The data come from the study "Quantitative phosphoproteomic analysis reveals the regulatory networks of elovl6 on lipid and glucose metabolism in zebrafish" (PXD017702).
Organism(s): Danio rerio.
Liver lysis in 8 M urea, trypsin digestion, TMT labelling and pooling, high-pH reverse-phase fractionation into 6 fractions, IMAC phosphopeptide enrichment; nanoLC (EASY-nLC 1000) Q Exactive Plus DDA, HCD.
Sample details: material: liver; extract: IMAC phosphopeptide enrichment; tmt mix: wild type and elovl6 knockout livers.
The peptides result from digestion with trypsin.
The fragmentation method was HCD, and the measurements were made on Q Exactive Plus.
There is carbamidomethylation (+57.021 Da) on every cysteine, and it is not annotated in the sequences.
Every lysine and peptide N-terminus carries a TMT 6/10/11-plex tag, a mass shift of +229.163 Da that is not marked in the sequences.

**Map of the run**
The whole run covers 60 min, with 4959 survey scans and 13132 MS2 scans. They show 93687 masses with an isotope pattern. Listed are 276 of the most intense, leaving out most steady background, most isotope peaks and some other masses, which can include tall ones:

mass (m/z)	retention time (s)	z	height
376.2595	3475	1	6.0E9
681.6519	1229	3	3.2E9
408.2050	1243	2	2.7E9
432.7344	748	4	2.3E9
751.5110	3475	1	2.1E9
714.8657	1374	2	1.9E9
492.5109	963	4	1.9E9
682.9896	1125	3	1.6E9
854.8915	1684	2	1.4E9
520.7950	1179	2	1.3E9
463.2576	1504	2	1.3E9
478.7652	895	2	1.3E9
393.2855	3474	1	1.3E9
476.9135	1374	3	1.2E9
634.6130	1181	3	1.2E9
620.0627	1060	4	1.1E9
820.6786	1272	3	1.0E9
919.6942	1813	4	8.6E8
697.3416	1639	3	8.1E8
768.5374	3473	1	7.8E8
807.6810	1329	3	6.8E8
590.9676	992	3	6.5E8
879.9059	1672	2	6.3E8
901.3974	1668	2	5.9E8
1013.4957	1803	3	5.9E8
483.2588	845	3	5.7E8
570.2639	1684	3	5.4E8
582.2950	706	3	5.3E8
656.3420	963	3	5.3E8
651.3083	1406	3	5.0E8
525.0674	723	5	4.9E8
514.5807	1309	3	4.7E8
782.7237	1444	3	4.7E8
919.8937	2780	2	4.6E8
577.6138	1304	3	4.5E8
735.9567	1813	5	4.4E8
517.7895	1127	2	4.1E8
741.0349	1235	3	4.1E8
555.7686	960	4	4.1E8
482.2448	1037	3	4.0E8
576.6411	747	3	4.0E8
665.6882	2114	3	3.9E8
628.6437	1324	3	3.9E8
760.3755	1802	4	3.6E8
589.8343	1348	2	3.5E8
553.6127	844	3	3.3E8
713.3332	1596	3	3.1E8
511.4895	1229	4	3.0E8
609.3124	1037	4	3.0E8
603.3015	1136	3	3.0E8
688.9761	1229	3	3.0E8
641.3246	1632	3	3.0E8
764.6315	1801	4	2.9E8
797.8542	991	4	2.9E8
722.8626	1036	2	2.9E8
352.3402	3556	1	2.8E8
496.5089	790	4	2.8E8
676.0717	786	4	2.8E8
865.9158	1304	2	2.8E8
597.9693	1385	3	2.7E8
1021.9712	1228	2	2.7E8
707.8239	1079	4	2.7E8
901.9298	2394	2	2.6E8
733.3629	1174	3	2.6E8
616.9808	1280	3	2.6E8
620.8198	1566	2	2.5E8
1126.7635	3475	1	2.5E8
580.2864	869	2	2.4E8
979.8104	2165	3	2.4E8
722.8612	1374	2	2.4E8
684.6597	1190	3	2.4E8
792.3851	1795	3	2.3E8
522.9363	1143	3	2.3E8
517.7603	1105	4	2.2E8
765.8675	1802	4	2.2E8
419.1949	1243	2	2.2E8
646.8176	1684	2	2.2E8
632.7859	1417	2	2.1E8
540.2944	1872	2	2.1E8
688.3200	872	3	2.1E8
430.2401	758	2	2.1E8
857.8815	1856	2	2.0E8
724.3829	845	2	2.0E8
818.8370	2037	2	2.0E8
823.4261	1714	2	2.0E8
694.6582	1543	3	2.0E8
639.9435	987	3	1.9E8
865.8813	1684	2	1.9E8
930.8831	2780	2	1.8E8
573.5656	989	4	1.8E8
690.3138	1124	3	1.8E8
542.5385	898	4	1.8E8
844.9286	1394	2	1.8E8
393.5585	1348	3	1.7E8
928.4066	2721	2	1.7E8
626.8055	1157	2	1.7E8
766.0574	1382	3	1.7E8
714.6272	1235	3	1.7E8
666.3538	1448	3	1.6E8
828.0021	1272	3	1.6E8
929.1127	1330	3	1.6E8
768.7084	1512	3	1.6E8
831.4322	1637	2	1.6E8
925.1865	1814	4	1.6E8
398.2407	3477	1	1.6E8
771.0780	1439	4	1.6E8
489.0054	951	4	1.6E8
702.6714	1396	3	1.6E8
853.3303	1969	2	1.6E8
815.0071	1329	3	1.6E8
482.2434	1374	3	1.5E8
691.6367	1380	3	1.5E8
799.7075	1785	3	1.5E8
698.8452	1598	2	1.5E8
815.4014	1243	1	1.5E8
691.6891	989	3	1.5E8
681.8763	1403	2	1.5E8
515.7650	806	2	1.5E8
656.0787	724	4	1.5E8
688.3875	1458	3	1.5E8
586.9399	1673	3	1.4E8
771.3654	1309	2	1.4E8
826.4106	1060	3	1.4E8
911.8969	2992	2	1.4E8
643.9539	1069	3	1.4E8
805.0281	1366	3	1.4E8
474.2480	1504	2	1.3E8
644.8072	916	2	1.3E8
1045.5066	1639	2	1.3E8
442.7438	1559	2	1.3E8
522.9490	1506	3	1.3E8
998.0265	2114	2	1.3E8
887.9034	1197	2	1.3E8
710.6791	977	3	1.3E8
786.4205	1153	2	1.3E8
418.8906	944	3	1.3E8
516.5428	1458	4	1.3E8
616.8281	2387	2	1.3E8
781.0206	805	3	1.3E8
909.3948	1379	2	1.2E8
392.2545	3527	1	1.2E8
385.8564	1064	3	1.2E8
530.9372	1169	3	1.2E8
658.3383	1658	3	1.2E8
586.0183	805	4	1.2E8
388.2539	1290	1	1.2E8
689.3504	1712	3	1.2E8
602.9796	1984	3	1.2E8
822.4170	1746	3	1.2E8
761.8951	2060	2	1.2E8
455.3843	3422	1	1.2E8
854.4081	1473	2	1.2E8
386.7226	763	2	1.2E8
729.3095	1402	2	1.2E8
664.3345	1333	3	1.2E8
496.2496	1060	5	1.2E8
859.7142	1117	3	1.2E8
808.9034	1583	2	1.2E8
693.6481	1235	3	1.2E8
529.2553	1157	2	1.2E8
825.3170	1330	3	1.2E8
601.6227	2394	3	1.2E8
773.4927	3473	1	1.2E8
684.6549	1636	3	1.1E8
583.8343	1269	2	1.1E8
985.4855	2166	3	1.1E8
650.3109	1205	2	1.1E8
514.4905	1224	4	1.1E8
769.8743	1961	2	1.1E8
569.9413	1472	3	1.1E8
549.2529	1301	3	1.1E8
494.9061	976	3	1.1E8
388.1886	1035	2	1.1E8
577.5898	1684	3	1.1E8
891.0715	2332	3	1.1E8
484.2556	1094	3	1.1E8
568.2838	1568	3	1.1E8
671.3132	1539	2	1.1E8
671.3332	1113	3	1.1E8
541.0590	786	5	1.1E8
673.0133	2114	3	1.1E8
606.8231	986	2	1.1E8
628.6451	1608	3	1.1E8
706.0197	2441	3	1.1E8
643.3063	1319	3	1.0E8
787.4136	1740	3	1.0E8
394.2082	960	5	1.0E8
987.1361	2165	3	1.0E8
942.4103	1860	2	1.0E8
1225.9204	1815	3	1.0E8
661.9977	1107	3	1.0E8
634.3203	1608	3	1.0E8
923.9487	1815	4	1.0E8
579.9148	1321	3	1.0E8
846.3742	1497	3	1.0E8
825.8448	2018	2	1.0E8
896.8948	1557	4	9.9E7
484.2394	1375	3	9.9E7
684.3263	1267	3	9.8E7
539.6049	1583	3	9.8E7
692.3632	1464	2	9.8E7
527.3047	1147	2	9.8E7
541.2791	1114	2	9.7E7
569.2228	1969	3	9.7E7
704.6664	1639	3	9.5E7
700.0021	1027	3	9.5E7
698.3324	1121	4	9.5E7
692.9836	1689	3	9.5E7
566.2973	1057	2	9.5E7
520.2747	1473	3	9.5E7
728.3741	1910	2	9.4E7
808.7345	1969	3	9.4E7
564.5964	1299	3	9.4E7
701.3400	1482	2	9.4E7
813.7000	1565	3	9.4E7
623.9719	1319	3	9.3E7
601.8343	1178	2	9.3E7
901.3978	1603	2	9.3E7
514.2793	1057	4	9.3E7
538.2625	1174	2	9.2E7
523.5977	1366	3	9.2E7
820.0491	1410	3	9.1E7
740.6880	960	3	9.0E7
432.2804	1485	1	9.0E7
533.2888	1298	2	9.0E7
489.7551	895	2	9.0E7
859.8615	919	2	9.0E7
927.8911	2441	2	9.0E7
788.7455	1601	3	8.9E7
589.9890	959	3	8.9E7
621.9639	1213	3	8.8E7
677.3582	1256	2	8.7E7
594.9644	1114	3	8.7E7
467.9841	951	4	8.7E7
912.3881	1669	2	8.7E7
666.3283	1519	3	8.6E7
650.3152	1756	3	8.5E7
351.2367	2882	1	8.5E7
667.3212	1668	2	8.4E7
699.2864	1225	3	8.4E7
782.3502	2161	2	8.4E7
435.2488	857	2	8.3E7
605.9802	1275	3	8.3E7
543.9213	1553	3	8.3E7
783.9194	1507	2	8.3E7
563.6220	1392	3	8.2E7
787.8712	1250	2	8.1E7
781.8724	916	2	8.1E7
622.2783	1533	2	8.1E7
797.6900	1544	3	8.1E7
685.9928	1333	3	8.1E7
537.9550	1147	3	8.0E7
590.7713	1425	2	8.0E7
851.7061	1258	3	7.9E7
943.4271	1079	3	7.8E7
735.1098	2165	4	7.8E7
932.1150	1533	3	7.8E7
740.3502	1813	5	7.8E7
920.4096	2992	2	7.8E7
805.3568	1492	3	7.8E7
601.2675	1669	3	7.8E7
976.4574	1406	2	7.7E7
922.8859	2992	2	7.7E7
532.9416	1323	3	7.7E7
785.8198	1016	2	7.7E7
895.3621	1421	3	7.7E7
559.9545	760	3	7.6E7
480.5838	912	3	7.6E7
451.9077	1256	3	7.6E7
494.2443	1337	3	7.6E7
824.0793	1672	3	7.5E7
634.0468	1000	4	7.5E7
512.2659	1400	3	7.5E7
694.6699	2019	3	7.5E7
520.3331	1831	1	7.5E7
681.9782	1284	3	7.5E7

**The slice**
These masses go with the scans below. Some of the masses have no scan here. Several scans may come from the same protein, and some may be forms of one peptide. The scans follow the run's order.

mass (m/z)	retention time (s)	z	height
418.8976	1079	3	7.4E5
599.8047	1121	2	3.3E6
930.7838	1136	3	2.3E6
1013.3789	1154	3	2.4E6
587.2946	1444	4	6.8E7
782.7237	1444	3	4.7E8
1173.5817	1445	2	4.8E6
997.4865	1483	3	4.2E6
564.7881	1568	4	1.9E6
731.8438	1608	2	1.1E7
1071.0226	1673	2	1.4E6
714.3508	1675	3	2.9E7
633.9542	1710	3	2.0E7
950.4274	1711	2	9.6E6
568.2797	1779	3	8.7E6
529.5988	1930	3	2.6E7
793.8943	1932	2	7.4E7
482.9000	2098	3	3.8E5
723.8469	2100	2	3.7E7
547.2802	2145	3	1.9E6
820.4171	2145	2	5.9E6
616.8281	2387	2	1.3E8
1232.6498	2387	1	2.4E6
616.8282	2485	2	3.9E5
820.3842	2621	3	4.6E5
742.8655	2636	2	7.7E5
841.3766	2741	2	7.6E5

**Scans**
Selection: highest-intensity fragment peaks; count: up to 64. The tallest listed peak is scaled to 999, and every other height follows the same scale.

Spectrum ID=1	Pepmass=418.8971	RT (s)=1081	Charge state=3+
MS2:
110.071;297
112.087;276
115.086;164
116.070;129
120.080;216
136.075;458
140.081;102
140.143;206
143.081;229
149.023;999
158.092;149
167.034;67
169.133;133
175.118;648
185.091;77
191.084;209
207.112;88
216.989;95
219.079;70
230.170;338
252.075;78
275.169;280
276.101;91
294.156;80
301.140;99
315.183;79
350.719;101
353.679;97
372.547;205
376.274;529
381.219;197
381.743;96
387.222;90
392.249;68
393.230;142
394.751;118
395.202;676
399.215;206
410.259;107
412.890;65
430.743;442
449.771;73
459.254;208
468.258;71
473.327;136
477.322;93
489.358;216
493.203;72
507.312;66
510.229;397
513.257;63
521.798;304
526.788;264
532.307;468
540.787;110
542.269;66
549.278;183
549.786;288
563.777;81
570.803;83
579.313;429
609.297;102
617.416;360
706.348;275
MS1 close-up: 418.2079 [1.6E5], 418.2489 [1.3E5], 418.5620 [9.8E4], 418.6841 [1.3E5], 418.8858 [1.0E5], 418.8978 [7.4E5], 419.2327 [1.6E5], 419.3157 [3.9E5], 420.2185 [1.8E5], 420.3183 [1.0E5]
Best hit: YRPVDGYR, confident, 99%
Protein: Catenin delta-1 isoform X3 (ctnnd1, A0AC58JST6)
Identified fragments:
y_1+ 175.118
y_3+ 395.202
y_4+ 510.229
y_5+ 609.297
y_6+ 706.348
y_6++ 353.679
b_1+ 393.230
b_2++ 275.169
b_5++ 430.743
b_6++ 459.254
b_7++ 540.787
y_1-NH3+ 158.092
y_4-NH3+ 493.203
b_2-NH3+ 532.307
b_3-NH3++ 315.183
prec-H2O+++ 412.890
imm. R-NH3 112.087
imm. Y 136.075
intact tag 230.170

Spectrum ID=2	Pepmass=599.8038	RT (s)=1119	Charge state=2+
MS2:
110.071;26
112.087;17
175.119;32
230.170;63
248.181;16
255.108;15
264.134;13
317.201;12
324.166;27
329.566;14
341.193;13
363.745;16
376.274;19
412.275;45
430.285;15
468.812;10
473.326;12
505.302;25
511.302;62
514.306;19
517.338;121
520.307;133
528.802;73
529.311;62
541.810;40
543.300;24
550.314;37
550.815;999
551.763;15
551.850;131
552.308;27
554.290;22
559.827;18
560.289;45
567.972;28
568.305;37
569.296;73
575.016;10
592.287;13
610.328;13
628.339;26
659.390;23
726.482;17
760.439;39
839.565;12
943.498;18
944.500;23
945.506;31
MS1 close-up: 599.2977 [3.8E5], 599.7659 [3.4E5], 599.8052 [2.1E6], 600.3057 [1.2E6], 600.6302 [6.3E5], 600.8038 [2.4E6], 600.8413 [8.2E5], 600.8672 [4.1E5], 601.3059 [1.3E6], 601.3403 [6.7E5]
Best hit: SLTQTPS(+79.97)R, possible, 55% or something else, possible, 45%
Protein: Girdin isoform X1 (ccdc88ab, A0AC58H3F6), if the peptide is right
Identified fragments:
y_1+ 175.119
b_1+ 317.201
b_2+ 430.285
b_4+ 659.390
b_5+ 760.439
y_3-H3PO4+ 341.193
b_2-H2O+ 412.275
prec-H3PO4++ 550.815
imm. R-NH3 112.087
intact tag 230.170

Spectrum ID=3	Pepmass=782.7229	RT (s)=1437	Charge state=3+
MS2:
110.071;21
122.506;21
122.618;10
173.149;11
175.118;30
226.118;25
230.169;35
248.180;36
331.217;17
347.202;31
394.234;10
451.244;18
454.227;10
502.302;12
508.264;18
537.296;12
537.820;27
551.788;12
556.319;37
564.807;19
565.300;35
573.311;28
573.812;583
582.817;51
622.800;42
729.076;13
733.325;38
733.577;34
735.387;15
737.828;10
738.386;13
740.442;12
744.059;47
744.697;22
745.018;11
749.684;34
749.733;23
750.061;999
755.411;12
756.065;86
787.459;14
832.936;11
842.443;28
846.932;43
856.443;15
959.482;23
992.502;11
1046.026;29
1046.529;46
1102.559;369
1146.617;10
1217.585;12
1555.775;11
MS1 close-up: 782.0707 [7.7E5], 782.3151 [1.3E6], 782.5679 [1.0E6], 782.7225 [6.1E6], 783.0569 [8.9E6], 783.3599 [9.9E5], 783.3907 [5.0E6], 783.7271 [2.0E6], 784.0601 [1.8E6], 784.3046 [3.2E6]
Best hit: THS(+79.97)RPQLDPYSAQPQVGR, confident, 98%
Protein: Catenin delta-1 isoform X3 (ctnnd1, A0AC58JST6)
Identified fragments:
y_1+ 175.118
y_5+ 556.319
y_7+ 755.411
y_8+ 842.443
y_10+ 1102.559
y_10++ 551.788
y_11+ 1217.585
y_14+ 1555.775
y_15++ 856.443
b_1+ 331.217
b_8++ 622.800
y_7-NH3+ 738.386
b_3-H3PO4+ 537.296
b_4-H3PO4++ 347.202
b_8-H3PO4+ 1146.617
b_8-H3PO4++ 573.812
b_13-H3PO4++ 846.932
b_15-H3PO4++ 959.482
prec-H3PO4+++ 750.061
internal PQ 226.118
internal PQLD 454.227
imm. H 110.071
intact tag 230.169

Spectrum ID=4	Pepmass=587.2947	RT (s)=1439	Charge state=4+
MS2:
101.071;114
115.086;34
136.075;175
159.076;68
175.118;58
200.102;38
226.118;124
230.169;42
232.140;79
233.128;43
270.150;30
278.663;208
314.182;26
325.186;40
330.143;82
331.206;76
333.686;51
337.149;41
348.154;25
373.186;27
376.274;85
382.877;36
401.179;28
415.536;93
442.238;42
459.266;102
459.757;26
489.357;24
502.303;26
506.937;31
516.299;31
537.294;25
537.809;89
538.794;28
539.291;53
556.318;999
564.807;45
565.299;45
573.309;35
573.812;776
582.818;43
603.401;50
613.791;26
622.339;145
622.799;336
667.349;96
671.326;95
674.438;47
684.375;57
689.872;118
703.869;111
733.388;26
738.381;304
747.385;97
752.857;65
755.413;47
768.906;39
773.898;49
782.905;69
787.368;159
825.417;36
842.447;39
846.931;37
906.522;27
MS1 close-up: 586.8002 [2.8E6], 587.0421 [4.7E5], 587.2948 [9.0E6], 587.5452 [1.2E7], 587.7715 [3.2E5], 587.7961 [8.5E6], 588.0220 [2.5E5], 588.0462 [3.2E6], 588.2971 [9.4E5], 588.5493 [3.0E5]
The same neutral mass as scan 3, in a different charge state and at about the same time. A modification may sit on another residue here, which would move the fragments between the two sites. Shared peaks include that scan's b_8++, y_1+, y_5+, y_7+ and y_8+.
Best hit: T(+79.97)HSRPQLDPYSAQPQVGR, possible, 60% or THS(+79.97)RPQLDPYSAQPQVGR, unlikely, 35%
Protein: Catenin delta-1 isoform X3 (ctnnd1, A0AC58JST6)
Identified fragments (best match):
y_1+ 175.118
y_2+ 232.140
y_3+ 331.206
y_4+ 459.266
y_5+ 556.318
y_5++ 278.663
y_6+ 684.375
y_7+ 755.413
y_8+ 842.447
b_8++ 622.799
b_8+++ 415.536
b_9++ 671.326
b_10++ 752.857
y_3-NH3+ 314.182
y_4-NH3+ 442.238
y_5-NH3+ 539.291
y_5-NH3++ 270.150
y_6-NH3+ 667.349
y_7-NH3+ 738.381
y_8-NH3+ 825.417
b_3-H3PO4+ 537.294
b_6-H3PO4++ 459.757
b_7-H3PO4++ 516.299
b_8-H3PO4++ 573.812
b_8-H2O++ 613.791
b_9-H3PO4++ 622.339
b_10-H3PO4++ 703.869
b_11-H3PO4++ 747.385
b_11-H2O++ 787.368
b_12-H3PO4++ 782.905
b_13-H3PO4++ 846.931
internal SA 159.076
internal AQ 200.102
internal PQ 226.118
internal PQV 325.186
internal PYS-H2O 330.143
internal PYS 348.154
imm. Q 101.071
imm. Y 136.075
intact tag 230.169

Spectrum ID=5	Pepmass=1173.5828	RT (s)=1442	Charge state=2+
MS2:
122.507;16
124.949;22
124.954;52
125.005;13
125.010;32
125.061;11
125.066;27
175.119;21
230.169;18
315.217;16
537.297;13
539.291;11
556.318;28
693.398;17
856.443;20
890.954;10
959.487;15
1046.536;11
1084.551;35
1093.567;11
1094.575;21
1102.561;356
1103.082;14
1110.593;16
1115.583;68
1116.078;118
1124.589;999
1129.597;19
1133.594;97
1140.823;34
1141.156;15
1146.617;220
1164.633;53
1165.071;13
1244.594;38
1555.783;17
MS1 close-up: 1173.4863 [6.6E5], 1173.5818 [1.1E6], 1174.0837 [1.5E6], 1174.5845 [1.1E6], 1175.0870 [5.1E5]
Same neutral mass as scan 3, in a different charge state and at about the same time. Shared peaks include that scan's y_1+, y_5+, y_10+, y_14+ and y_15++.
Best hit: THS(+79.97)RPQLDPYSAQPQVGR, likely, 80% or T(+79.97)HSRPQLDPYSAQPQVGR, unlikely, 5%
Protein: Catenin delta-1 isoform X3 (ctnnd1, A0AC58JST6)
Identified fragments (best match):
y_1+ 175.119
y_5+ 556.318
y_10+ 1102.561
y_14+ 1555.783
y_15++ 856.443
b_8+ 1244.594
y_5-NH3+ 539.291
y_10-H2O+ 1084.551
y_16-H3PO4++ 890.954
b_3-H3PO4+ 537.297
b_4-H3PO4+ 693.398
b_8-H3PO4+ 1146.617
b_15-H3PO4++ 959.487
prec-H3PO4++ 1124.589
prec-NH3++ 1165.071
intact tag 230.169

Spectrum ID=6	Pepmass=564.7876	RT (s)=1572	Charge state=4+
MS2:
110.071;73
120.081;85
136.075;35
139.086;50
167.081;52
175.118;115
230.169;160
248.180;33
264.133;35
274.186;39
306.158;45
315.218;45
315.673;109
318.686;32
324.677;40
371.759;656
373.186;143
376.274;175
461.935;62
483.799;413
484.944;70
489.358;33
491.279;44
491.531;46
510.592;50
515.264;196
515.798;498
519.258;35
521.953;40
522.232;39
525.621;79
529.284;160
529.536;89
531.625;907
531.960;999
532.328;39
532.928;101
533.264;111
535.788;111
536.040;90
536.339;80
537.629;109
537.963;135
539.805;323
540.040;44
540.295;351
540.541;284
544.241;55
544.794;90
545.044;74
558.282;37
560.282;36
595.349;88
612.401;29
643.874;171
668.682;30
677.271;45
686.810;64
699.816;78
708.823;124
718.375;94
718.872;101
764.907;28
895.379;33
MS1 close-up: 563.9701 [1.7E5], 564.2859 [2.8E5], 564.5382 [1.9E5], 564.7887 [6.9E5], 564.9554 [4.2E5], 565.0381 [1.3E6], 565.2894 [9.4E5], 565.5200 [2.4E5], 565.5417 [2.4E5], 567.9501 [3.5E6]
Best hit: REDDGTS(+79.97)DTIDIPKR, likely, 65% or REDDGT(+79.97)SDTIDIPKR, unlikely, 25%
Protein: Catenin delta-1 isoform X3 (ctnnd1, A0AC58JST6)
Identified fragments (best match):
y_1+ 175.118
y_3++ 315.218
y_4++ 371.759
y_7++ 536.339
b_3++ 315.673
b_4++ 373.186
y_3-NH3+ 612.401
y_10-H2O++ 718.872
y_12-H3PO4++ 764.907
b_8-H3PO4++ 544.241
b_11-H3PO4++ 708.823
prec-H3PO4++++ 540.295
prec-H2O++++ 560.282
intact tag 230.169
prec-H3PO4++++ 13C 540.541

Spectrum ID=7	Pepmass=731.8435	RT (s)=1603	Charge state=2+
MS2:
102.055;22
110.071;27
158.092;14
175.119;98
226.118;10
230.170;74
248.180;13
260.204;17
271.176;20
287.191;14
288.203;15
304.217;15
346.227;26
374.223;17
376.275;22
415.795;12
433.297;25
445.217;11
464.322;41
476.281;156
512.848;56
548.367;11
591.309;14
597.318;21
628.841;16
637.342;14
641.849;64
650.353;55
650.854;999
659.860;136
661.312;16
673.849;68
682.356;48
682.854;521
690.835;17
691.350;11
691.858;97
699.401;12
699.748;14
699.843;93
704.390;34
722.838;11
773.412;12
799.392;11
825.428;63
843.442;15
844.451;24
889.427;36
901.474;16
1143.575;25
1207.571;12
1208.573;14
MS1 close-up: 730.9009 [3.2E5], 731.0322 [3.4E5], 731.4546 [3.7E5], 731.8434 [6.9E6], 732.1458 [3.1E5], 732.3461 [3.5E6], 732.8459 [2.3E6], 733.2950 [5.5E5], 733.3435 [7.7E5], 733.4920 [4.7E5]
Best hit: GSM(+15.99)AS(+79.97)LDSTLR, confident, 99%
Protein: Catenin delta-1 isoform X3 (ctnnd1, A0AC58JST6)
Identified fragments:
y_1+ 175.119
y_2+ 288.203
y_4+ 476.281
y_5+ 591.309
y_6+ 704.390
b_1+ 287.191
b_2+ 374.223
y_1-NH3+ 158.092
y_2-NH3+ 271.176
y_7-H3PO4+ 773.412
y_8-H3PO4+ 844.451
b_5-H3PO4+ 661.312
b_7-H3PO4+ 889.427
a_2+ 346.227
prec-H3PO4++ 682.854
prec-CH4SO++ 699.843
prec-H2O++ 722.838
intact tag 230.170

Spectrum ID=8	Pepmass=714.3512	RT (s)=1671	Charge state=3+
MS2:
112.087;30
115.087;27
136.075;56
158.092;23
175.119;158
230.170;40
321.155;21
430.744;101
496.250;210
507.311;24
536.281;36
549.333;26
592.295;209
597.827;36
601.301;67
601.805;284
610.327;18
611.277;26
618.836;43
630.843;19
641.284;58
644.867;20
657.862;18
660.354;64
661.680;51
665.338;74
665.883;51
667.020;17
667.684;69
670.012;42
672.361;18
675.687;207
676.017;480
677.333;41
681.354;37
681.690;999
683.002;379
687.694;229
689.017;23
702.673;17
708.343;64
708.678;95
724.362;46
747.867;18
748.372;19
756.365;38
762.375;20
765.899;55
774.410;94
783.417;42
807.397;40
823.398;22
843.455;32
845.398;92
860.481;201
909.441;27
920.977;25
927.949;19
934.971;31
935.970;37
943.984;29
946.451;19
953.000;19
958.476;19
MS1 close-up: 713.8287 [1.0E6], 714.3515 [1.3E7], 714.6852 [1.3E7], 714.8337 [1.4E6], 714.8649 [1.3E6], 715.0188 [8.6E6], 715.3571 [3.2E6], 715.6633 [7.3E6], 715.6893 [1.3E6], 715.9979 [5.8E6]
Best hit: YRPVDGYRT(+79.97)LDSAYR, confident, 99%
Protein: Catenin delta-1 isoform X3 (ctnnd1, A0AC58JST6)
Identified fragments:
y_1+ 175.119
y_4+ 496.250
y_5+ 611.277
y_6+ 724.362
y_10++ 641.284
b_2+ 549.333
b_5+ 860.481
b_5++ 430.744
b_8++ 618.836
b_11++ 823.398
y_1-NH3+ 158.092
y_2-NH3+ 321.155
y_7-H3PO4+ 807.397
y_10-H3PO4++ 592.295
y_13-H3PO4++ 747.867
b_5-NH3+ 843.455
b_8-NH3++ 610.327
b_9-H3PO4++ 660.354
b_11-H3PO4++ 774.410
b_14-H3PO4++ 934.971
prec-H3PO4+++ 681.690
prec-H2O+++ 708.343
prec-NH3+++ 708.678
imm. R-NH3 112.087
imm. Y 136.075
intact tag 230.170
y_13-H3PO4++ 13C 748.372

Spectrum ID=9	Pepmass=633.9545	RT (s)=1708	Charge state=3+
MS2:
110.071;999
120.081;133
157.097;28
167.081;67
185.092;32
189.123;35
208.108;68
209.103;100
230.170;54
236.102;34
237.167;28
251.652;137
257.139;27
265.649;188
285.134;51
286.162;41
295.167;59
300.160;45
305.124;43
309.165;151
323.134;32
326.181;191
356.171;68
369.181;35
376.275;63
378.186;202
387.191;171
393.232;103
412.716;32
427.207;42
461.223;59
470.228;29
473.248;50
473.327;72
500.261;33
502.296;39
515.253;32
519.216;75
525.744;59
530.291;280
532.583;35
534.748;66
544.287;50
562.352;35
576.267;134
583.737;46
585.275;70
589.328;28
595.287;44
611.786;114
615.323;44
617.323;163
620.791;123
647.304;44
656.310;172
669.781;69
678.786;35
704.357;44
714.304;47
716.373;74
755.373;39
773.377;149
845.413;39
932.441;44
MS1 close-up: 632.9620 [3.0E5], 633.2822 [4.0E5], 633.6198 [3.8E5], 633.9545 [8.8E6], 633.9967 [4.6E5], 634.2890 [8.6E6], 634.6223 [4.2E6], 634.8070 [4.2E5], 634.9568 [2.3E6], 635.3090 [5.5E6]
Best hit: YHSSS(+79.97)PSETAAFHAV, probable, 95%
Protein: Protein phosphatase 1 regulatory subunit 3G (si:ch211-152c8.5, A0A8M2B9X2)
Identified fragments:
y_2+ 189.123
y_3+ 326.181
y_4+ 473.248
y_5+ 544.287
y_6+ 615.323
y_7+ 716.373
y_8+ 845.413
y_9+ 932.441
y_10++ 515.253
b_1+ 393.232
b_2+ 530.291
b_2++ 265.649
b_3+ 617.323
b_3++ 309.165
b_4+ 704.357
b_10++ 678.786
b_11++ 714.304
b_3-H2O++ 300.160
b_5-H3PO4+ 773.377
b_5-H3PO4++ 387.191
b_7-H2O++ 519.216
b_8-H2O++ 583.737
b_10-H2O++ 669.781
a_2+ 502.296
a_3+ 589.328
internal PS-CO 157.097
internal PS-H2O 167.081
internal PS 185.092
internal HA 209.103
internal FH-CO 257.139
internal FH 285.134
internal AFH 356.171
internal AAFH 427.207
imm. H 110.071
imm. F 120.081
intact tag 230.170

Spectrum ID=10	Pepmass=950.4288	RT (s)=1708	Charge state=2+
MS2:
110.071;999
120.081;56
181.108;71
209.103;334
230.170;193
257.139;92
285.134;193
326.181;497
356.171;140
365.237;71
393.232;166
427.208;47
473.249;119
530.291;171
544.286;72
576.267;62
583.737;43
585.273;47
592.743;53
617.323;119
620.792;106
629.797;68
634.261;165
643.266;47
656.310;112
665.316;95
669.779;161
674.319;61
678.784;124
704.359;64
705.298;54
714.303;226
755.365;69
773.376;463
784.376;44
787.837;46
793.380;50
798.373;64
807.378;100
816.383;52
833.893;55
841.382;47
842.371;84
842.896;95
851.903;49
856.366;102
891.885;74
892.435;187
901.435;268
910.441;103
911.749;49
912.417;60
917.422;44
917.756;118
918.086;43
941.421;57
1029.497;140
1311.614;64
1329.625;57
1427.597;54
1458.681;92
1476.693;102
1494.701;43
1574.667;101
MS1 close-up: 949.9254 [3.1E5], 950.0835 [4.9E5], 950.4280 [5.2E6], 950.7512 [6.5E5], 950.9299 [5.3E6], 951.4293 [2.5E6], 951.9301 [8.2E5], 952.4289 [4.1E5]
Same neutral mass as scan 9, in a different charge state and at about the same time. The peaks in common include that scan's b_2+, b_3+, b_4+, b_10++, b_11++, y_3+, y_4+ and y_5+.
Best hit: YHSSS(+79.97)PSETAAFHAV, probable, 95%
Protein: Protein phosphatase 1 regulatory subunit 3G (si:ch211-152c8.5, A0A8M2B9X2)
Identified fragments:
y_3+ 326.181
y_4+ 473.249
y_5+ 544.286
y_10+ 1029.497
b_1+ 393.232
b_2+ 530.291
b_3+ 617.323
b_4+ 704.359
b_8++ 592.743
b_9++ 643.266
b_10++ 678.784
b_11+ 1427.597
b_11++ 714.303
b_12+ 1574.667
b_12++ 787.837
b_13++ 856.366
b_14++ 891.885
b_5-H3PO4+ 773.376
b_8-H2O++ 583.737
b_9-H2O++ 634.261
b_10-H3PO4++ 629.797
b_10-H2O++ 669.779
b_11-H3PO4+ 1329.625
b_11-H3PO4++ 665.316
b_11-H2O++ 705.298
b_12-H3PO4+ 1476.693
b_13-H3PO4++ 807.378
b_14-H3PO4++ 842.896
a_1+ 365.237
prec-H3PO4++ 901.435
prec-H2O++ 941.421
internal HA-CO 181.108
internal HA 209.103
internal FH-CO 257.139
internal FH 285.134
internal AFH 356.171
internal AAFH 427.208
imm. H 110.071
imm. F 120.081
intact tag 230.170

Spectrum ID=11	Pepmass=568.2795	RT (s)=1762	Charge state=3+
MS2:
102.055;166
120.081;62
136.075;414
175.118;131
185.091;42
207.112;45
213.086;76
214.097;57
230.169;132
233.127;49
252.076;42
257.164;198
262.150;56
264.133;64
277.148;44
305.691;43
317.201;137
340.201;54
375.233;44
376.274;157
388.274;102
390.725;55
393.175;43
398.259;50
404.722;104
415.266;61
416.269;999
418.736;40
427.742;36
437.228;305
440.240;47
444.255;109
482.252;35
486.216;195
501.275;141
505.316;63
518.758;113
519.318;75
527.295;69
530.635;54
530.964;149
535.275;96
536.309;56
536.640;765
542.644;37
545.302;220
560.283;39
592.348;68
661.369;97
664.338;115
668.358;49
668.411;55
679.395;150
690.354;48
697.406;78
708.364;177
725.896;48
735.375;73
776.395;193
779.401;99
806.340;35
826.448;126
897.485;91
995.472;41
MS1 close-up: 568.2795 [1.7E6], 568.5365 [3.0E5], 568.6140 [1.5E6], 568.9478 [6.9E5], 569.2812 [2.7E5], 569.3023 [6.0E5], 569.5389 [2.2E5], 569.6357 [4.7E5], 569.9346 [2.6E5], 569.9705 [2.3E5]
Best hit: SVPPSEAYTS(+79.97)LSR, probable, 95%
Protein: Catenin delta-1 isoform X3 (ctnnd1, A0AC58JST6)
Identified fragments:
y_1+ 175.118
y_2+ 262.150
y_3+ 375.233
y_6+ 806.340
b_1+ 317.201
b_2+ 416.269
b_5+ 697.406
b_6+ 826.448
b_7+ 897.485
y_4-H3PO4+ 444.255
y_5-H3PO4+ 545.302
y_6-H3PO4+ 708.364
y_7-H3PO4+ 779.401
y_9-H3PO4+ 995.472
b_2-H2O+ 398.259
b_5-H2O+ 679.395
a_2+ 388.274
internal PS 185.091
imm. E 102.055
imm. Y 136.075
intact tag 230.169

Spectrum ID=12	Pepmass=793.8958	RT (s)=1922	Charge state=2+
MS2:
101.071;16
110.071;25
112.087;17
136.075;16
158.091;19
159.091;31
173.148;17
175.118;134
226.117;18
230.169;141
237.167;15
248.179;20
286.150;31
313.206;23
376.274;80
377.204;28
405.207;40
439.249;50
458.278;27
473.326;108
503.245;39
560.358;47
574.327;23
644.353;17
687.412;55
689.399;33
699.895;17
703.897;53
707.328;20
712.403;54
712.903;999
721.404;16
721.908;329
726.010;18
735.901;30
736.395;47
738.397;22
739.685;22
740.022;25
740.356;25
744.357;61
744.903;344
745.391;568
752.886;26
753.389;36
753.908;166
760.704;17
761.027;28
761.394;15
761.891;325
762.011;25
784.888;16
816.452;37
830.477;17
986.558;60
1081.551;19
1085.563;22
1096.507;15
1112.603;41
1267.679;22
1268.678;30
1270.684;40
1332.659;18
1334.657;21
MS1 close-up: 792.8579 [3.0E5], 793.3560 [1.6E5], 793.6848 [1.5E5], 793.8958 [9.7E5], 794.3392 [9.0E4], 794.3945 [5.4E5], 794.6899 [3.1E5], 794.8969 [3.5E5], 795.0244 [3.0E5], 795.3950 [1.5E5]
Best hit: M(+15.99)GS(+79.97)AVEISALQR, confident, 99%
Protein: Catenin delta-1 isoform X3 (ctnnd1, A0AC58JST6)
Identified fragments:
y_1+ 175.118
y_5+ 574.327
y_6+ 687.412
y_7+ 816.452
y_9+ 986.558
b_1+ 377.204
y_1-NH3+ 158.091
y_2-NH3+ 286.150
y_11-H3PO4+ 1112.603
b_3-H3PO4+ 503.245
b_5-CH4SO+ 707.328
prec-H3PO4++ 744.903
prec-CH4SO++ 761.891
prec-H2O++ 784.888
imm. Q 101.071
imm. R-NH3 112.087
intact tag 230.169

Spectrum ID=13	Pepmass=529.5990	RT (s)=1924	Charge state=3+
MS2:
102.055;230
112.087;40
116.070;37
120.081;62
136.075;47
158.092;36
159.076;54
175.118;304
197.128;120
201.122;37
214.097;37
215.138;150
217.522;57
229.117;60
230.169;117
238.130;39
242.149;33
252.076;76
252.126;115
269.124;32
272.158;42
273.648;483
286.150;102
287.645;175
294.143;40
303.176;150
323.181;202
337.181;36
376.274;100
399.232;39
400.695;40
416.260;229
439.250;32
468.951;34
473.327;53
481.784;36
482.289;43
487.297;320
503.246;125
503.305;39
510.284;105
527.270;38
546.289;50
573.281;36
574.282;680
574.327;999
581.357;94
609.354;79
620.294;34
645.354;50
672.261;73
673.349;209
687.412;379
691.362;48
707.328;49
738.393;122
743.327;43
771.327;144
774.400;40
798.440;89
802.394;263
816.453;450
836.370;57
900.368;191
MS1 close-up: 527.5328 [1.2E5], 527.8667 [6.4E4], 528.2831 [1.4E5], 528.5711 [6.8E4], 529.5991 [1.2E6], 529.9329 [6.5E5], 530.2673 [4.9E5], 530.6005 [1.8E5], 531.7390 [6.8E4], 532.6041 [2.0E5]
Same neutral mass as scan 12, in a different charge state and at about the same time. Recurring here: that scan's y_1+, y_5+, y_6+ and y_7+.
Best hit: M(+15.99)GS(+79.97)AVEISALQR, confident, 99%
Protein: Catenin delta-1 isoform X3 (ctnnd1, A0AC58JST6)
Identified fragments:
y_1+ 175.118
y_2+ 303.176
y_3+ 416.260
y_4+ 487.297
y_5+ 574.327
y_6+ 687.412
y_7+ 816.453
b_4+ 672.261
b_5+ 771.327
b_6+ 900.368
y_1-NH3+ 158.092
y_2-NH3+ 286.150
y_3-NH3+ 399.232
y_7-H2O+ 798.440
b_3-H3PO4+ 503.246
b_4-H3PO4+ 574.282
b_5-H3PO4+ 673.349
b_5-CH4SO+ 707.328
b_6-H3PO4+ 802.394
b_6-CH4SO+ 836.370
a_5+ 743.327
internal SA 159.076
internal IS 201.122
internal VE 229.117
internal LQ 242.149
internal ISA 272.158
imm. E 102.055
imm. R-NH3 112.087
intact tag 230.169

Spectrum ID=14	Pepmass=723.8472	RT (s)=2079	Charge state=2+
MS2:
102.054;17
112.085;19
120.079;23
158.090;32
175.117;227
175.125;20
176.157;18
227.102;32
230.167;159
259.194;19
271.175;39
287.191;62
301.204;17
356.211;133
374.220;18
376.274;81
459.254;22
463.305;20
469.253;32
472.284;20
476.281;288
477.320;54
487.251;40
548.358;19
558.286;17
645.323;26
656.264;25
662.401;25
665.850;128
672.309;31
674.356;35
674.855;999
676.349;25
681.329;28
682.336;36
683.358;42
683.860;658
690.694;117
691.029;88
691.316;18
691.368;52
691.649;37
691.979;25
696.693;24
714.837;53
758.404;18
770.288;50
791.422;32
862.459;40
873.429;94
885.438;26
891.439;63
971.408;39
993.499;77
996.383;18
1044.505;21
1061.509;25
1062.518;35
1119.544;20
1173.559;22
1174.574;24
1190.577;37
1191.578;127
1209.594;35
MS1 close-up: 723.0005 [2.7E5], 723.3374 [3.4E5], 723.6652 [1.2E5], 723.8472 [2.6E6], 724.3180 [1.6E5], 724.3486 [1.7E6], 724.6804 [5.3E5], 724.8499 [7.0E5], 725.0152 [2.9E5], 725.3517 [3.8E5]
Against scan 7, the neutral mass is about 15.99 Da lighter. Shared peaks include scan 7's b_1+, y_1+ and y_4+.
Best hit: GS(+79.97)MASLDSTLR, confident, 99%
Protein: Catenin delta-1 isoform X3 (ctnnd1, A0AC58JST6)
Identified fragments:
y_1+ 175.117
y_4+ 476.281
y_7+ 791.422
y_8+ 862.459
y_9+ 993.499
b_1+ 287.191
b_4+ 656.264
b_7+ 971.408
y_1-NH3+ 158.090
y_2-NH3+ 271.175
y_4-NH3+ 459.254
y_10-H3PO4+ 1062.518
b_2-H3PO4+ 356.211
b_3-H3PO4+ 487.251
b_4-H3PO4+ 558.286
b_5-H3PO4+ 645.323
b_6-H3PO4+ 758.404
b_7-H3PO4+ 873.429
b_9-H3PO4+ 1061.509
a_1+ 259.194
prec-H3PO4++ 674.855
prec-H2O++ 714.837
imm. R-NH3 112.085
intact tag 230.167

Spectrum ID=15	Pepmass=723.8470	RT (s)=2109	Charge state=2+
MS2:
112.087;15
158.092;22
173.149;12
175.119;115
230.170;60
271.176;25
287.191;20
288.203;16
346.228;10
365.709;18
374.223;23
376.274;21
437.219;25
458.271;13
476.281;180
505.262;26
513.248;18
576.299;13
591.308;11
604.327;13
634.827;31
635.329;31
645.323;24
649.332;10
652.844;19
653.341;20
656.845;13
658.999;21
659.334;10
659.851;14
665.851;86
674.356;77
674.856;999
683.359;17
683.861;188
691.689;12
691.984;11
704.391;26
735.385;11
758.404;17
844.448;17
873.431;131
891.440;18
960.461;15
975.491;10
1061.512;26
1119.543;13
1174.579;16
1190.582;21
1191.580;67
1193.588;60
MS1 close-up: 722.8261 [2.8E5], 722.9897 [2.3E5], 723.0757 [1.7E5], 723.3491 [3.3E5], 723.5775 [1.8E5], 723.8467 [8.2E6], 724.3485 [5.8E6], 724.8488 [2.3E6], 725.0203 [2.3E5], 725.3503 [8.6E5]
The same precursor as scan 14. A modification may sit on another residue here, which would move the fragments between the two sites. Recurring here: that scan's b_1+, y_1+ and y_4+.
Best hit: GSMAS(+79.97)LDSTLR, confident, 99%
Protein: Catenin delta-1 isoform X3 (ctnnd1, A0AC58JST6)
Identified fragments:
y_1+ 175.119
y_2+ 288.203
y_4+ 476.281
y_5+ 591.308
y_6+ 704.391
b_1+ 287.191
b_2+ 374.223
b_3+ 505.262
b_4+ 576.299
y_1-NH3+ 158.092
y_2-NH3+ 271.176
y_4-H2O+ 458.271
y_8-H3PO4+ 844.448
y_9-H3PO4+ 975.491
b_5-H3PO4+ 645.323
b_6-H3PO4+ 758.404
b_7-H3PO4+ 873.431
b_8-H3PO4+ 960.461
b_9-H3PO4+ 1061.512
a_2+ 346.228
prec-H3PO4++ 674.856
imm. R-NH3 112.087
intact tag 230.170

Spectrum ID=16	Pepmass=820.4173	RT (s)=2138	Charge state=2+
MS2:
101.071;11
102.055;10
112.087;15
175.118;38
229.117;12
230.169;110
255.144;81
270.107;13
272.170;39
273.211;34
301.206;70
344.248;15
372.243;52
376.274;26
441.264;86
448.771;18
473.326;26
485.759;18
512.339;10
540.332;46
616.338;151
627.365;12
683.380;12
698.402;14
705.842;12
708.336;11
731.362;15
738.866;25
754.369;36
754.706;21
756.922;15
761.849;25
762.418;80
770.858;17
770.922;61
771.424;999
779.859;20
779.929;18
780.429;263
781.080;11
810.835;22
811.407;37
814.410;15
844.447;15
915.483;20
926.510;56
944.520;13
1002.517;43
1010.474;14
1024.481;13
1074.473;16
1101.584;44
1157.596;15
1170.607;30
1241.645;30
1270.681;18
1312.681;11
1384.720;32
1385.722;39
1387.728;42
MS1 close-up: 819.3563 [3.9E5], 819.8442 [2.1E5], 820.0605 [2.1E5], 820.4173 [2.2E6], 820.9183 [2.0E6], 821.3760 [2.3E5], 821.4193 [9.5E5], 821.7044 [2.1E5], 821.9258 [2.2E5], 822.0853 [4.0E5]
Best hit: AAS(+79.97)VSALDSSGLPR, confident, 99%
Protein: Girdin isoform X1 (ccdc88ab, A0AC58H3F6)
Identified fragments:
y_1+ 175.118
y_2+ 272.170
y_6+ 616.338
y_7+ 731.362
y_8+ 844.447
y_9+ 915.483
y_10+ 1002.517
y_11+ 1101.584
b_1+ 301.206
b_2+ 372.243
b_8+ 1024.481
y_2-NH3+ 255.144
y_12-H3PO4+ 1170.607
y_13-H3PO4+ 1241.645
b_3-H3PO4+ 441.264
b_4-H3PO4+ 540.332
b_5-H3PO4+ 627.365
b_6-H3PO4+ 698.402
b_8-H3PO4+ 926.510
b_11-H3PO4+ 1157.596
b_12-H3PO4+ 1270.681
a_1+ 273.211
a_2+ 344.248
prec-H3PO4++ 771.424
prec-H2O++ 811.407
internal LD 229.117
imm. R-NH3 112.087
intact tag 230.169

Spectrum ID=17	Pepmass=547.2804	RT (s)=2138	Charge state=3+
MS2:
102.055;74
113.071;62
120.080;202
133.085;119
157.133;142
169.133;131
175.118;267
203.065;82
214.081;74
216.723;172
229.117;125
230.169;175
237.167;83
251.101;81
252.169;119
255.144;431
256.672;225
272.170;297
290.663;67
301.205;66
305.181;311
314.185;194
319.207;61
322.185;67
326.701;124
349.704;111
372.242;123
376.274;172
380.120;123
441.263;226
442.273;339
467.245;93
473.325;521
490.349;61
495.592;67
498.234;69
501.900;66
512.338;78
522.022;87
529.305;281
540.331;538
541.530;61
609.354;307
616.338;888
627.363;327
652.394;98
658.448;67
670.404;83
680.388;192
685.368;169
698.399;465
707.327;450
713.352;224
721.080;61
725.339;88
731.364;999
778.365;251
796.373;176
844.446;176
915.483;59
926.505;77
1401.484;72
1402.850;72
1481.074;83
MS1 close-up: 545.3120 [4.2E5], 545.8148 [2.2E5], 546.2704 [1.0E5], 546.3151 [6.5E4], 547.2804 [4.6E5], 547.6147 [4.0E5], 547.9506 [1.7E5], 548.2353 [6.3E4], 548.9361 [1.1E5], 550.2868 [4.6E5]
The same neutral mass as scan 16, at another charge and at about the same time. Recurring here: scan 16's b_1+, b_2+, y_1+, y_2+, y_6+, y_7+, y_8+ and y_9+.
Best hit: AAS(+79.97)VSALDSSGLPR, confident, 99%
Protein: Girdin isoform X1 (ccdc88ab, A0AC58H3F6)
Identified fragments:
y_1+ 175.118
y_2+ 272.170
y_4+ 442.273
y_5+ 529.305
y_6+ 616.338
y_7+ 731.364
y_8+ 844.446
y_9+ 915.483
b_1+ 301.205
b_2+ 372.242
b_5+ 725.339
b_6+ 796.373
y_2-NH3+ 255.144
y_7-H2O+ 713.352
b_3-H3PO4+ 441.263
b_4-H3PO4+ 540.331
b_5-H3PO4+ 627.363
b_5-H2O+ 707.327
b_6-H3PO4+ 698.399
b_6-H2O+ 778.365
b_8-H3PO4+ 926.505
internal DS 203.065
internal LD 229.117
intact tag 230.169

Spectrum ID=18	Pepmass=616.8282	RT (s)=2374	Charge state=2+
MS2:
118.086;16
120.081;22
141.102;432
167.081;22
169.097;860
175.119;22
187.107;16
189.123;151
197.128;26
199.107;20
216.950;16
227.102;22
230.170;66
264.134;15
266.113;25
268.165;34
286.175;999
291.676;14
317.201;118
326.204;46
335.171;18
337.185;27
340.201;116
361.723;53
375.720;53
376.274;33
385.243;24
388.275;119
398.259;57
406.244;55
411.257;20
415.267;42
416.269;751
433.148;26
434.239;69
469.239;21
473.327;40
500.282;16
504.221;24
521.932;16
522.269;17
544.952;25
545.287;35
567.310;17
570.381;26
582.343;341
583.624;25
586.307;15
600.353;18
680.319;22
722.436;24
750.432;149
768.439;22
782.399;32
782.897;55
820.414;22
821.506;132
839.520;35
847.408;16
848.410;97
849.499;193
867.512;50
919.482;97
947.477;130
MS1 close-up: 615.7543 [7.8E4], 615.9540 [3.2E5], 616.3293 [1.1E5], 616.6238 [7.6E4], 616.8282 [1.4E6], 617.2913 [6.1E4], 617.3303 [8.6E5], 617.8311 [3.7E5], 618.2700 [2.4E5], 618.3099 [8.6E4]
Best hit: SVPS(+79.97)PAVPAV, confident, 99%
Protein: Polyadenylate-binding protein 1A (pabpc1a, F1QB54)
Identified fragments:
y_1+ 118.086
y_2+ 189.123
y_3+ 286.175
y_4+ 385.243
b_1+ 317.201
b_2+ 416.269
b_4+ 680.319
b_6+ 848.410
b_7+ 947.477
y_3-H2O+ 268.165
b_2-H2O+ 398.259
b_4-H3PO4+ 582.343
b_6-H3PO4+ 750.432
b_7-H3PO4+ 849.499
a_2+ 388.275
a_6+ 820.414
a_7+ 919.482
internal PA-CO 141.102
internal PA 169.097
internal VP 197.128
internal PS(+79.97)PA 433.148
intact tag 230.170

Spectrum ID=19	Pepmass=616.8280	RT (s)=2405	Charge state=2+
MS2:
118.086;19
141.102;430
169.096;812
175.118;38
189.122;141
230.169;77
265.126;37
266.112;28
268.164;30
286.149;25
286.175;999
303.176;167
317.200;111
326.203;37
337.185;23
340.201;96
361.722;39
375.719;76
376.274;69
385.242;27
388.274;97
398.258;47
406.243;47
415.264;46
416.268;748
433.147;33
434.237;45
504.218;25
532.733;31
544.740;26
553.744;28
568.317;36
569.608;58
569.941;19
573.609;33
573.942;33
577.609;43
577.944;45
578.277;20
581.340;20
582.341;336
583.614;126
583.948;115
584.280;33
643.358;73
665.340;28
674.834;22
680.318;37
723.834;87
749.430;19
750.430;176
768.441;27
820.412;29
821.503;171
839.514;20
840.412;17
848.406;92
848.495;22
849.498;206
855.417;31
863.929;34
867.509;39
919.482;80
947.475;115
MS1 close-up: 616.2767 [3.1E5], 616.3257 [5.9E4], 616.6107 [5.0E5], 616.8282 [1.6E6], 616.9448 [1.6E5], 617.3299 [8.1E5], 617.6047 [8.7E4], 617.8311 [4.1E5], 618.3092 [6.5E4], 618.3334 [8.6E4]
The same precursor as scan 18. Recurring here: scan 18's b_2+, b_4+, b_6+, b_7+, y_1+, y_2+, y_3+ and y_4+.
Best hit: SVPS(+79.97)PAVPAV, confident, 99%
Protein: Polyadenylate-binding protein 1A (pabpc1a, F1QB54)
Identified fragments:
y_1+ 118.086
y_2+ 189.122
y_3+ 286.175
y_4+ 385.242
b_1+ 317.200
b_2+ 416.268
b_4+ 680.318
b_6+ 848.406
b_7+ 947.475
y_3-H2O+ 268.164
b_2-H2O+ 398.258
b_4-H3PO4+ 582.341
b_6-H3PO4+ 750.430
b_7-H3PO4+ 849.498
a_2+ 388.274
a_6+ 820.412
a_7+ 919.482
internal PA-CO 141.102
internal PA 169.096
internal PS(+79.97)PA 433.147
intact tag 230.169

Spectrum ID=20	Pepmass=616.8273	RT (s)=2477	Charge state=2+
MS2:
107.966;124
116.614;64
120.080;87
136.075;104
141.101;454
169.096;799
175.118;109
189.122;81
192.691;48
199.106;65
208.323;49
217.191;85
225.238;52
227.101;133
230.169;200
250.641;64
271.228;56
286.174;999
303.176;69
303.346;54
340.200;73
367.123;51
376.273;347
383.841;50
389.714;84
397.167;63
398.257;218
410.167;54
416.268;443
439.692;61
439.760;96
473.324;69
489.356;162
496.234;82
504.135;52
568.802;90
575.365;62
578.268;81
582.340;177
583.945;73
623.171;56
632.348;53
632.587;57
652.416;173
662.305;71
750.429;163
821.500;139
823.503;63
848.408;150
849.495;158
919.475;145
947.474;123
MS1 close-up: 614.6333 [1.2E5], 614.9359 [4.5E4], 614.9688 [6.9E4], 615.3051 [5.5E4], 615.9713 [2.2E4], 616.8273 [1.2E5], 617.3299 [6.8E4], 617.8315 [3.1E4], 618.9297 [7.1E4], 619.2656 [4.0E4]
The same precursor as scan 19. The peaks in common include scan 19's b_2+, b_6+, b_7+, y_2+ and y_3+.
Best hit: SVPS(+79.97)PAVPAV, possible, 55% or S(+79.97)VPSPAVPAV, possible, 45%
Protein: Polyadenylate-binding protein 1A (pabpc1a, F1QB54)
Identified fragments (best match):
y_2+ 189.122
y_3+ 286.174
b_2+ 416.268
b_6+ 848.408
b_7+ 947.474
b_2-H2O+ 398.257
b_4-H3PO4+ 582.340
b_4-H2O+ 662.305
b_6-H3PO4+ 750.429
b_7-H3PO4+ 849.495
a_7+ 919.475
intact tag 230.169

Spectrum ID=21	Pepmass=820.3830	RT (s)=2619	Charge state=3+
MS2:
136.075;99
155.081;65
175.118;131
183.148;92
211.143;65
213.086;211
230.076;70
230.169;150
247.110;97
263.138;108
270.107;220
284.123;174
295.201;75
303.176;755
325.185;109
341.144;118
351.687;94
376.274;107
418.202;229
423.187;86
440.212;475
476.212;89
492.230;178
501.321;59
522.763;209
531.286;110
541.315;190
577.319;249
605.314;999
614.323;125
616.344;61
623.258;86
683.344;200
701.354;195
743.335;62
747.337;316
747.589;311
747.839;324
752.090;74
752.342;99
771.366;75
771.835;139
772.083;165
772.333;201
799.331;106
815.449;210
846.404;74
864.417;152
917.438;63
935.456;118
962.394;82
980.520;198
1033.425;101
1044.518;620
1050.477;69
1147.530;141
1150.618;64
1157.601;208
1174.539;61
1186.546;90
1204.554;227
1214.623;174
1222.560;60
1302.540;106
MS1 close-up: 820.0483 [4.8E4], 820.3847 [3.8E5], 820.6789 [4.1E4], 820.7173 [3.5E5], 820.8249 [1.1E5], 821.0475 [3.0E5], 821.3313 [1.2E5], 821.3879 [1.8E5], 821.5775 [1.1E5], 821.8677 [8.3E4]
Best hit: DM(+15.99)IPLNDIGPDAYST(+79.97)IDQR, probable, 90% or DM(+15.99)IPLNDIGPDAYS(+79.97)TIDQR, unlikely, 5%
Protein: Catenin delta-1 isoform X3 (ctnnd1, A0AC58JST6)
Identified fragments (best match):
y_1+ 175.118
y_2+ 303.176
y_3+ 418.202
y_4+ 531.286
y_6+ 799.331
y_7+ 962.394
y_8+ 1033.425
y_10++ 623.258
y_11+ 1302.540
b_2+ 492.230
b_3+ 605.314
b_5+ 815.449
b_7+ 1044.518
b_8+ 1157.601
b_9+ 1214.623
y_5-H3PO4+ 614.323
y_6-H3PO4+ 701.354
y_7-H3PO4+ 864.417
y_8-H3PO4+ 935.456
y_9-H3PO4+ 1050.477
y_10-H3PO4+ 1147.530
y_11-H3PO4+ 1204.554
b_3-CH4SO+ 541.315
b_7-CH4SO+ 980.520
b_9-CH4SO+ 1150.618
a_3+ 577.319
internal GP 155.081
internal IP-CO 183.148
internal IP 211.143
internal PD 213.086
internal ND 230.076
internal GPD 270.107
internal PDA 284.123
internal PLN 325.185
internal GPDA 341.144
internal PLND 440.212
imm. Y 136.075
intact tag 230.169

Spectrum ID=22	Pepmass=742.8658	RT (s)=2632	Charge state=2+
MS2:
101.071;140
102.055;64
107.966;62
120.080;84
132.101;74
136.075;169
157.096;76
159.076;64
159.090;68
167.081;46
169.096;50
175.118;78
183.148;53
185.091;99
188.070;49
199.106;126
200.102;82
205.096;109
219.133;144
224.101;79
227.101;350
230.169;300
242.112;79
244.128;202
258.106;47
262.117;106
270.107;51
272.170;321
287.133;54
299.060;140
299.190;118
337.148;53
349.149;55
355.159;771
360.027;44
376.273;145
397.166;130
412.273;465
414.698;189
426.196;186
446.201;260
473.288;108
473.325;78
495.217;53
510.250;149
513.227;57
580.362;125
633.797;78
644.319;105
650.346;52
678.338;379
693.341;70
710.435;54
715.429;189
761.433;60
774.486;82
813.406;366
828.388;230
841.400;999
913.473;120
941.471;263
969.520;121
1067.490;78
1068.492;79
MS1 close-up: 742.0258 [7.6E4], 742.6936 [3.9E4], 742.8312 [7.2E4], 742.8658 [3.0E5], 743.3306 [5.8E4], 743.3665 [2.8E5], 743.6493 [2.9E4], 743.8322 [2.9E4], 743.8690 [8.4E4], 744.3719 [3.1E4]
Best hit: S(+79.97)LPAYPEQASL, confident, 99%
Protein: Protein phosphatase 1 regulatory subunit 3G (si:ch211-152c8.5, A0A8M2B9X2)
Identified fragments:
y_1+ 132.101
y_2+ 219.133
y_6+ 644.319
b_1+ 397.166
b_2+ 510.250
b_4+ 678.338
b_5+ 841.400
b_7+ 1067.490
b_2-H3PO4+ 412.273
b_4-H3PO4+ 580.362
b_7-H3PO4+ 969.520
a_4+ 650.346
a_5+ 813.406
internal QAS 287.133
internal PEQ-H2O 337.148
internal PEQ 355.159
internal PEQA 426.196
internal PEQAS 513.227
imm. Q 101.071
imm. E 102.055
imm. Y 136.075
intact tag 230.169
b_7+ 13C 1068.492

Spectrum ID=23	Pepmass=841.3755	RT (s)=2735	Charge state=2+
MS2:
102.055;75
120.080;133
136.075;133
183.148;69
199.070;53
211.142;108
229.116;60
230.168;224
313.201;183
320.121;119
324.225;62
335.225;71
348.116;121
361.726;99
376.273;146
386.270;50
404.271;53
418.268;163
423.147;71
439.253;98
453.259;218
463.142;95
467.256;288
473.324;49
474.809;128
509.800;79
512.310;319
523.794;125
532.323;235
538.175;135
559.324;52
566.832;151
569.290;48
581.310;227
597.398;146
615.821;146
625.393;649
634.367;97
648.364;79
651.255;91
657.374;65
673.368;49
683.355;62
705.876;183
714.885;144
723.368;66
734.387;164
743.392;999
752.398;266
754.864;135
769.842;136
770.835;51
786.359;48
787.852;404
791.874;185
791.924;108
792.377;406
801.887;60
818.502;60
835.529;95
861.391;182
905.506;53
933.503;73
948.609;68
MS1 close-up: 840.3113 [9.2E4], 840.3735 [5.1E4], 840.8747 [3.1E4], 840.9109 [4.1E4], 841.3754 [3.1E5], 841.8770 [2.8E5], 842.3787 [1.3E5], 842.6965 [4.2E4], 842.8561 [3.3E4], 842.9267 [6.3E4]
Best hit: RGS(+79.97)LPLLDS(+79.97)YDG, confident, 99%
Protein: Catenin delta-1 isoform X3 (ctnnd1, A0AC58JST6)
Identified fragments:
b_1+ 386.270
b_4+ 723.368
b_6+ 933.503
b_6++ 467.256
b_7++ 523.794
b_8++ 581.310
y_4-H3PO4+ 423.147
y_5-H3PO4+ 538.175
y_6-H3PO4+ 651.255
y_8-H3PO4+ 861.391
b_3-H3PO4+ 512.310
b_4-H3PO4+ 625.393
b_6-H3PO4+ 835.529
b_6-H3PO4++ 418.268
b_7-H3PO4+ 948.609
b_7-H3PO4++ 474.809
b_8-H3PO4++ 532.323
b_9-H3PO4++ 615.821
b_11-H3PO4++ 754.864
a_6+ 905.506
prec-H3PO4++ 792.377
internal LPL 324.225
internal PLLD 439.253
imm. Y 136.075
intact tag 230.168

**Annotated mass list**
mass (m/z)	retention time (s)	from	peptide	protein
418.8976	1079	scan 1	YRPVDGYR	ctnnd1
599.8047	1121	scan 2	SLTQTPS(+79.97)R (uncertain)	ccdc88ab, if the peptide is right
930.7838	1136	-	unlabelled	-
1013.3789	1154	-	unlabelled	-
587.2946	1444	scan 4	T(+79.97)HSRPQLDPYSAQPQVGR (site uncertain)	ctnnd1
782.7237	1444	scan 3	THS(+79.97)RPQLDPYSAQPQVGR	ctnnd1
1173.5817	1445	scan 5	THS(+79.97)RPQLDPYSAQPQVGR (site uncertain)	ctnnd1
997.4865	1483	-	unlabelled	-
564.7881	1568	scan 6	REDDGTS(+79.97)DTIDIPKR (site uncertain)	ctnnd1
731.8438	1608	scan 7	GSM(+15.99)AS(+79.97)LDSTLR	ctnnd1
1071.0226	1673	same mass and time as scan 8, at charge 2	YRPVDGYRT(+79.97)LDSAYR	ctnnd1
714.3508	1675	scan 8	YRPVDGYRT(+79.97)LDSAYR	ctnnd1
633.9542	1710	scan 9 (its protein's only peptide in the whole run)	YHSSS(+79.97)PSETAAFHAV	si:ch211-152c8.5 (rests on one peptide)
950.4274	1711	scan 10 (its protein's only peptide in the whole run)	YHSSS(+79.97)PSETAAFHAV	si:ch211-152c8.5 (rests on one peptide)
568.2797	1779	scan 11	SVPPSEAYTS(+79.97)LSR	ctnnd1
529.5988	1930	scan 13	M(+15.99)GS(+79.97)AVEISALQR	ctnnd1
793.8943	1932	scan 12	M(+15.99)GS(+79.97)AVEISALQR	ctnnd1
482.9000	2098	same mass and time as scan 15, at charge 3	GSMAS(+79.97)LDSTLR	ctnnd1
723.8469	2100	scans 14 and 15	GSMAS(+79.97)LDSTLR	ctnnd1
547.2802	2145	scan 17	AAS(+79.97)VSALDSSGLPR	ccdc88ab
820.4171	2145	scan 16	AAS(+79.97)VSALDSSGLPR	ccdc88ab
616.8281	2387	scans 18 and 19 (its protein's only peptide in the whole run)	SVPS(+79.97)PAVPAV	pabpc1a (rests on one peptide)
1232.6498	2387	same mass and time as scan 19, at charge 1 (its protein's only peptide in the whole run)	SVPS(+79.97)PAVPAV	pabpc1a (rests on one peptide)
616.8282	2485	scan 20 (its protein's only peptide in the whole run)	SVPS(+79.97)PAVPAV (site uncertain)	pabpc1a (rests on one peptide)
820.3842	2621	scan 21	DM(+15.99)IPLNDIGPDAYST(+79.97)IDQR (site uncertain)	ctnnd1
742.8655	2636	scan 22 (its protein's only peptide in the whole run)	S(+79.97)LPAYPEQASL	si:ch211-152c8.5 (rests on one peptide)
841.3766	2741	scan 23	RGS(+79.97)LPLLDS(+79.97)YDG	ctnnd1

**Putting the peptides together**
- Scans 1, 3, 4, 5, 6, 7, 8, 11, 12, 13, 14, 15, 21 and 23: 9 peptides of Catenin delta-1 isoform X3 (ctnnd1, A0AC58JST6). These scans cover residues 189-201, 209-253, 333-343, 625-639, 875-893 and 920-931 of its 931 residues.
- Scans 9, 10 and 22: 2 peptides of Protein phosphatase 1 regulatory subunit 3G (si:ch211-152c8.5, A0A8M2B9X2). These scans cover residues 73-83 and 271-285 of its 285 residues.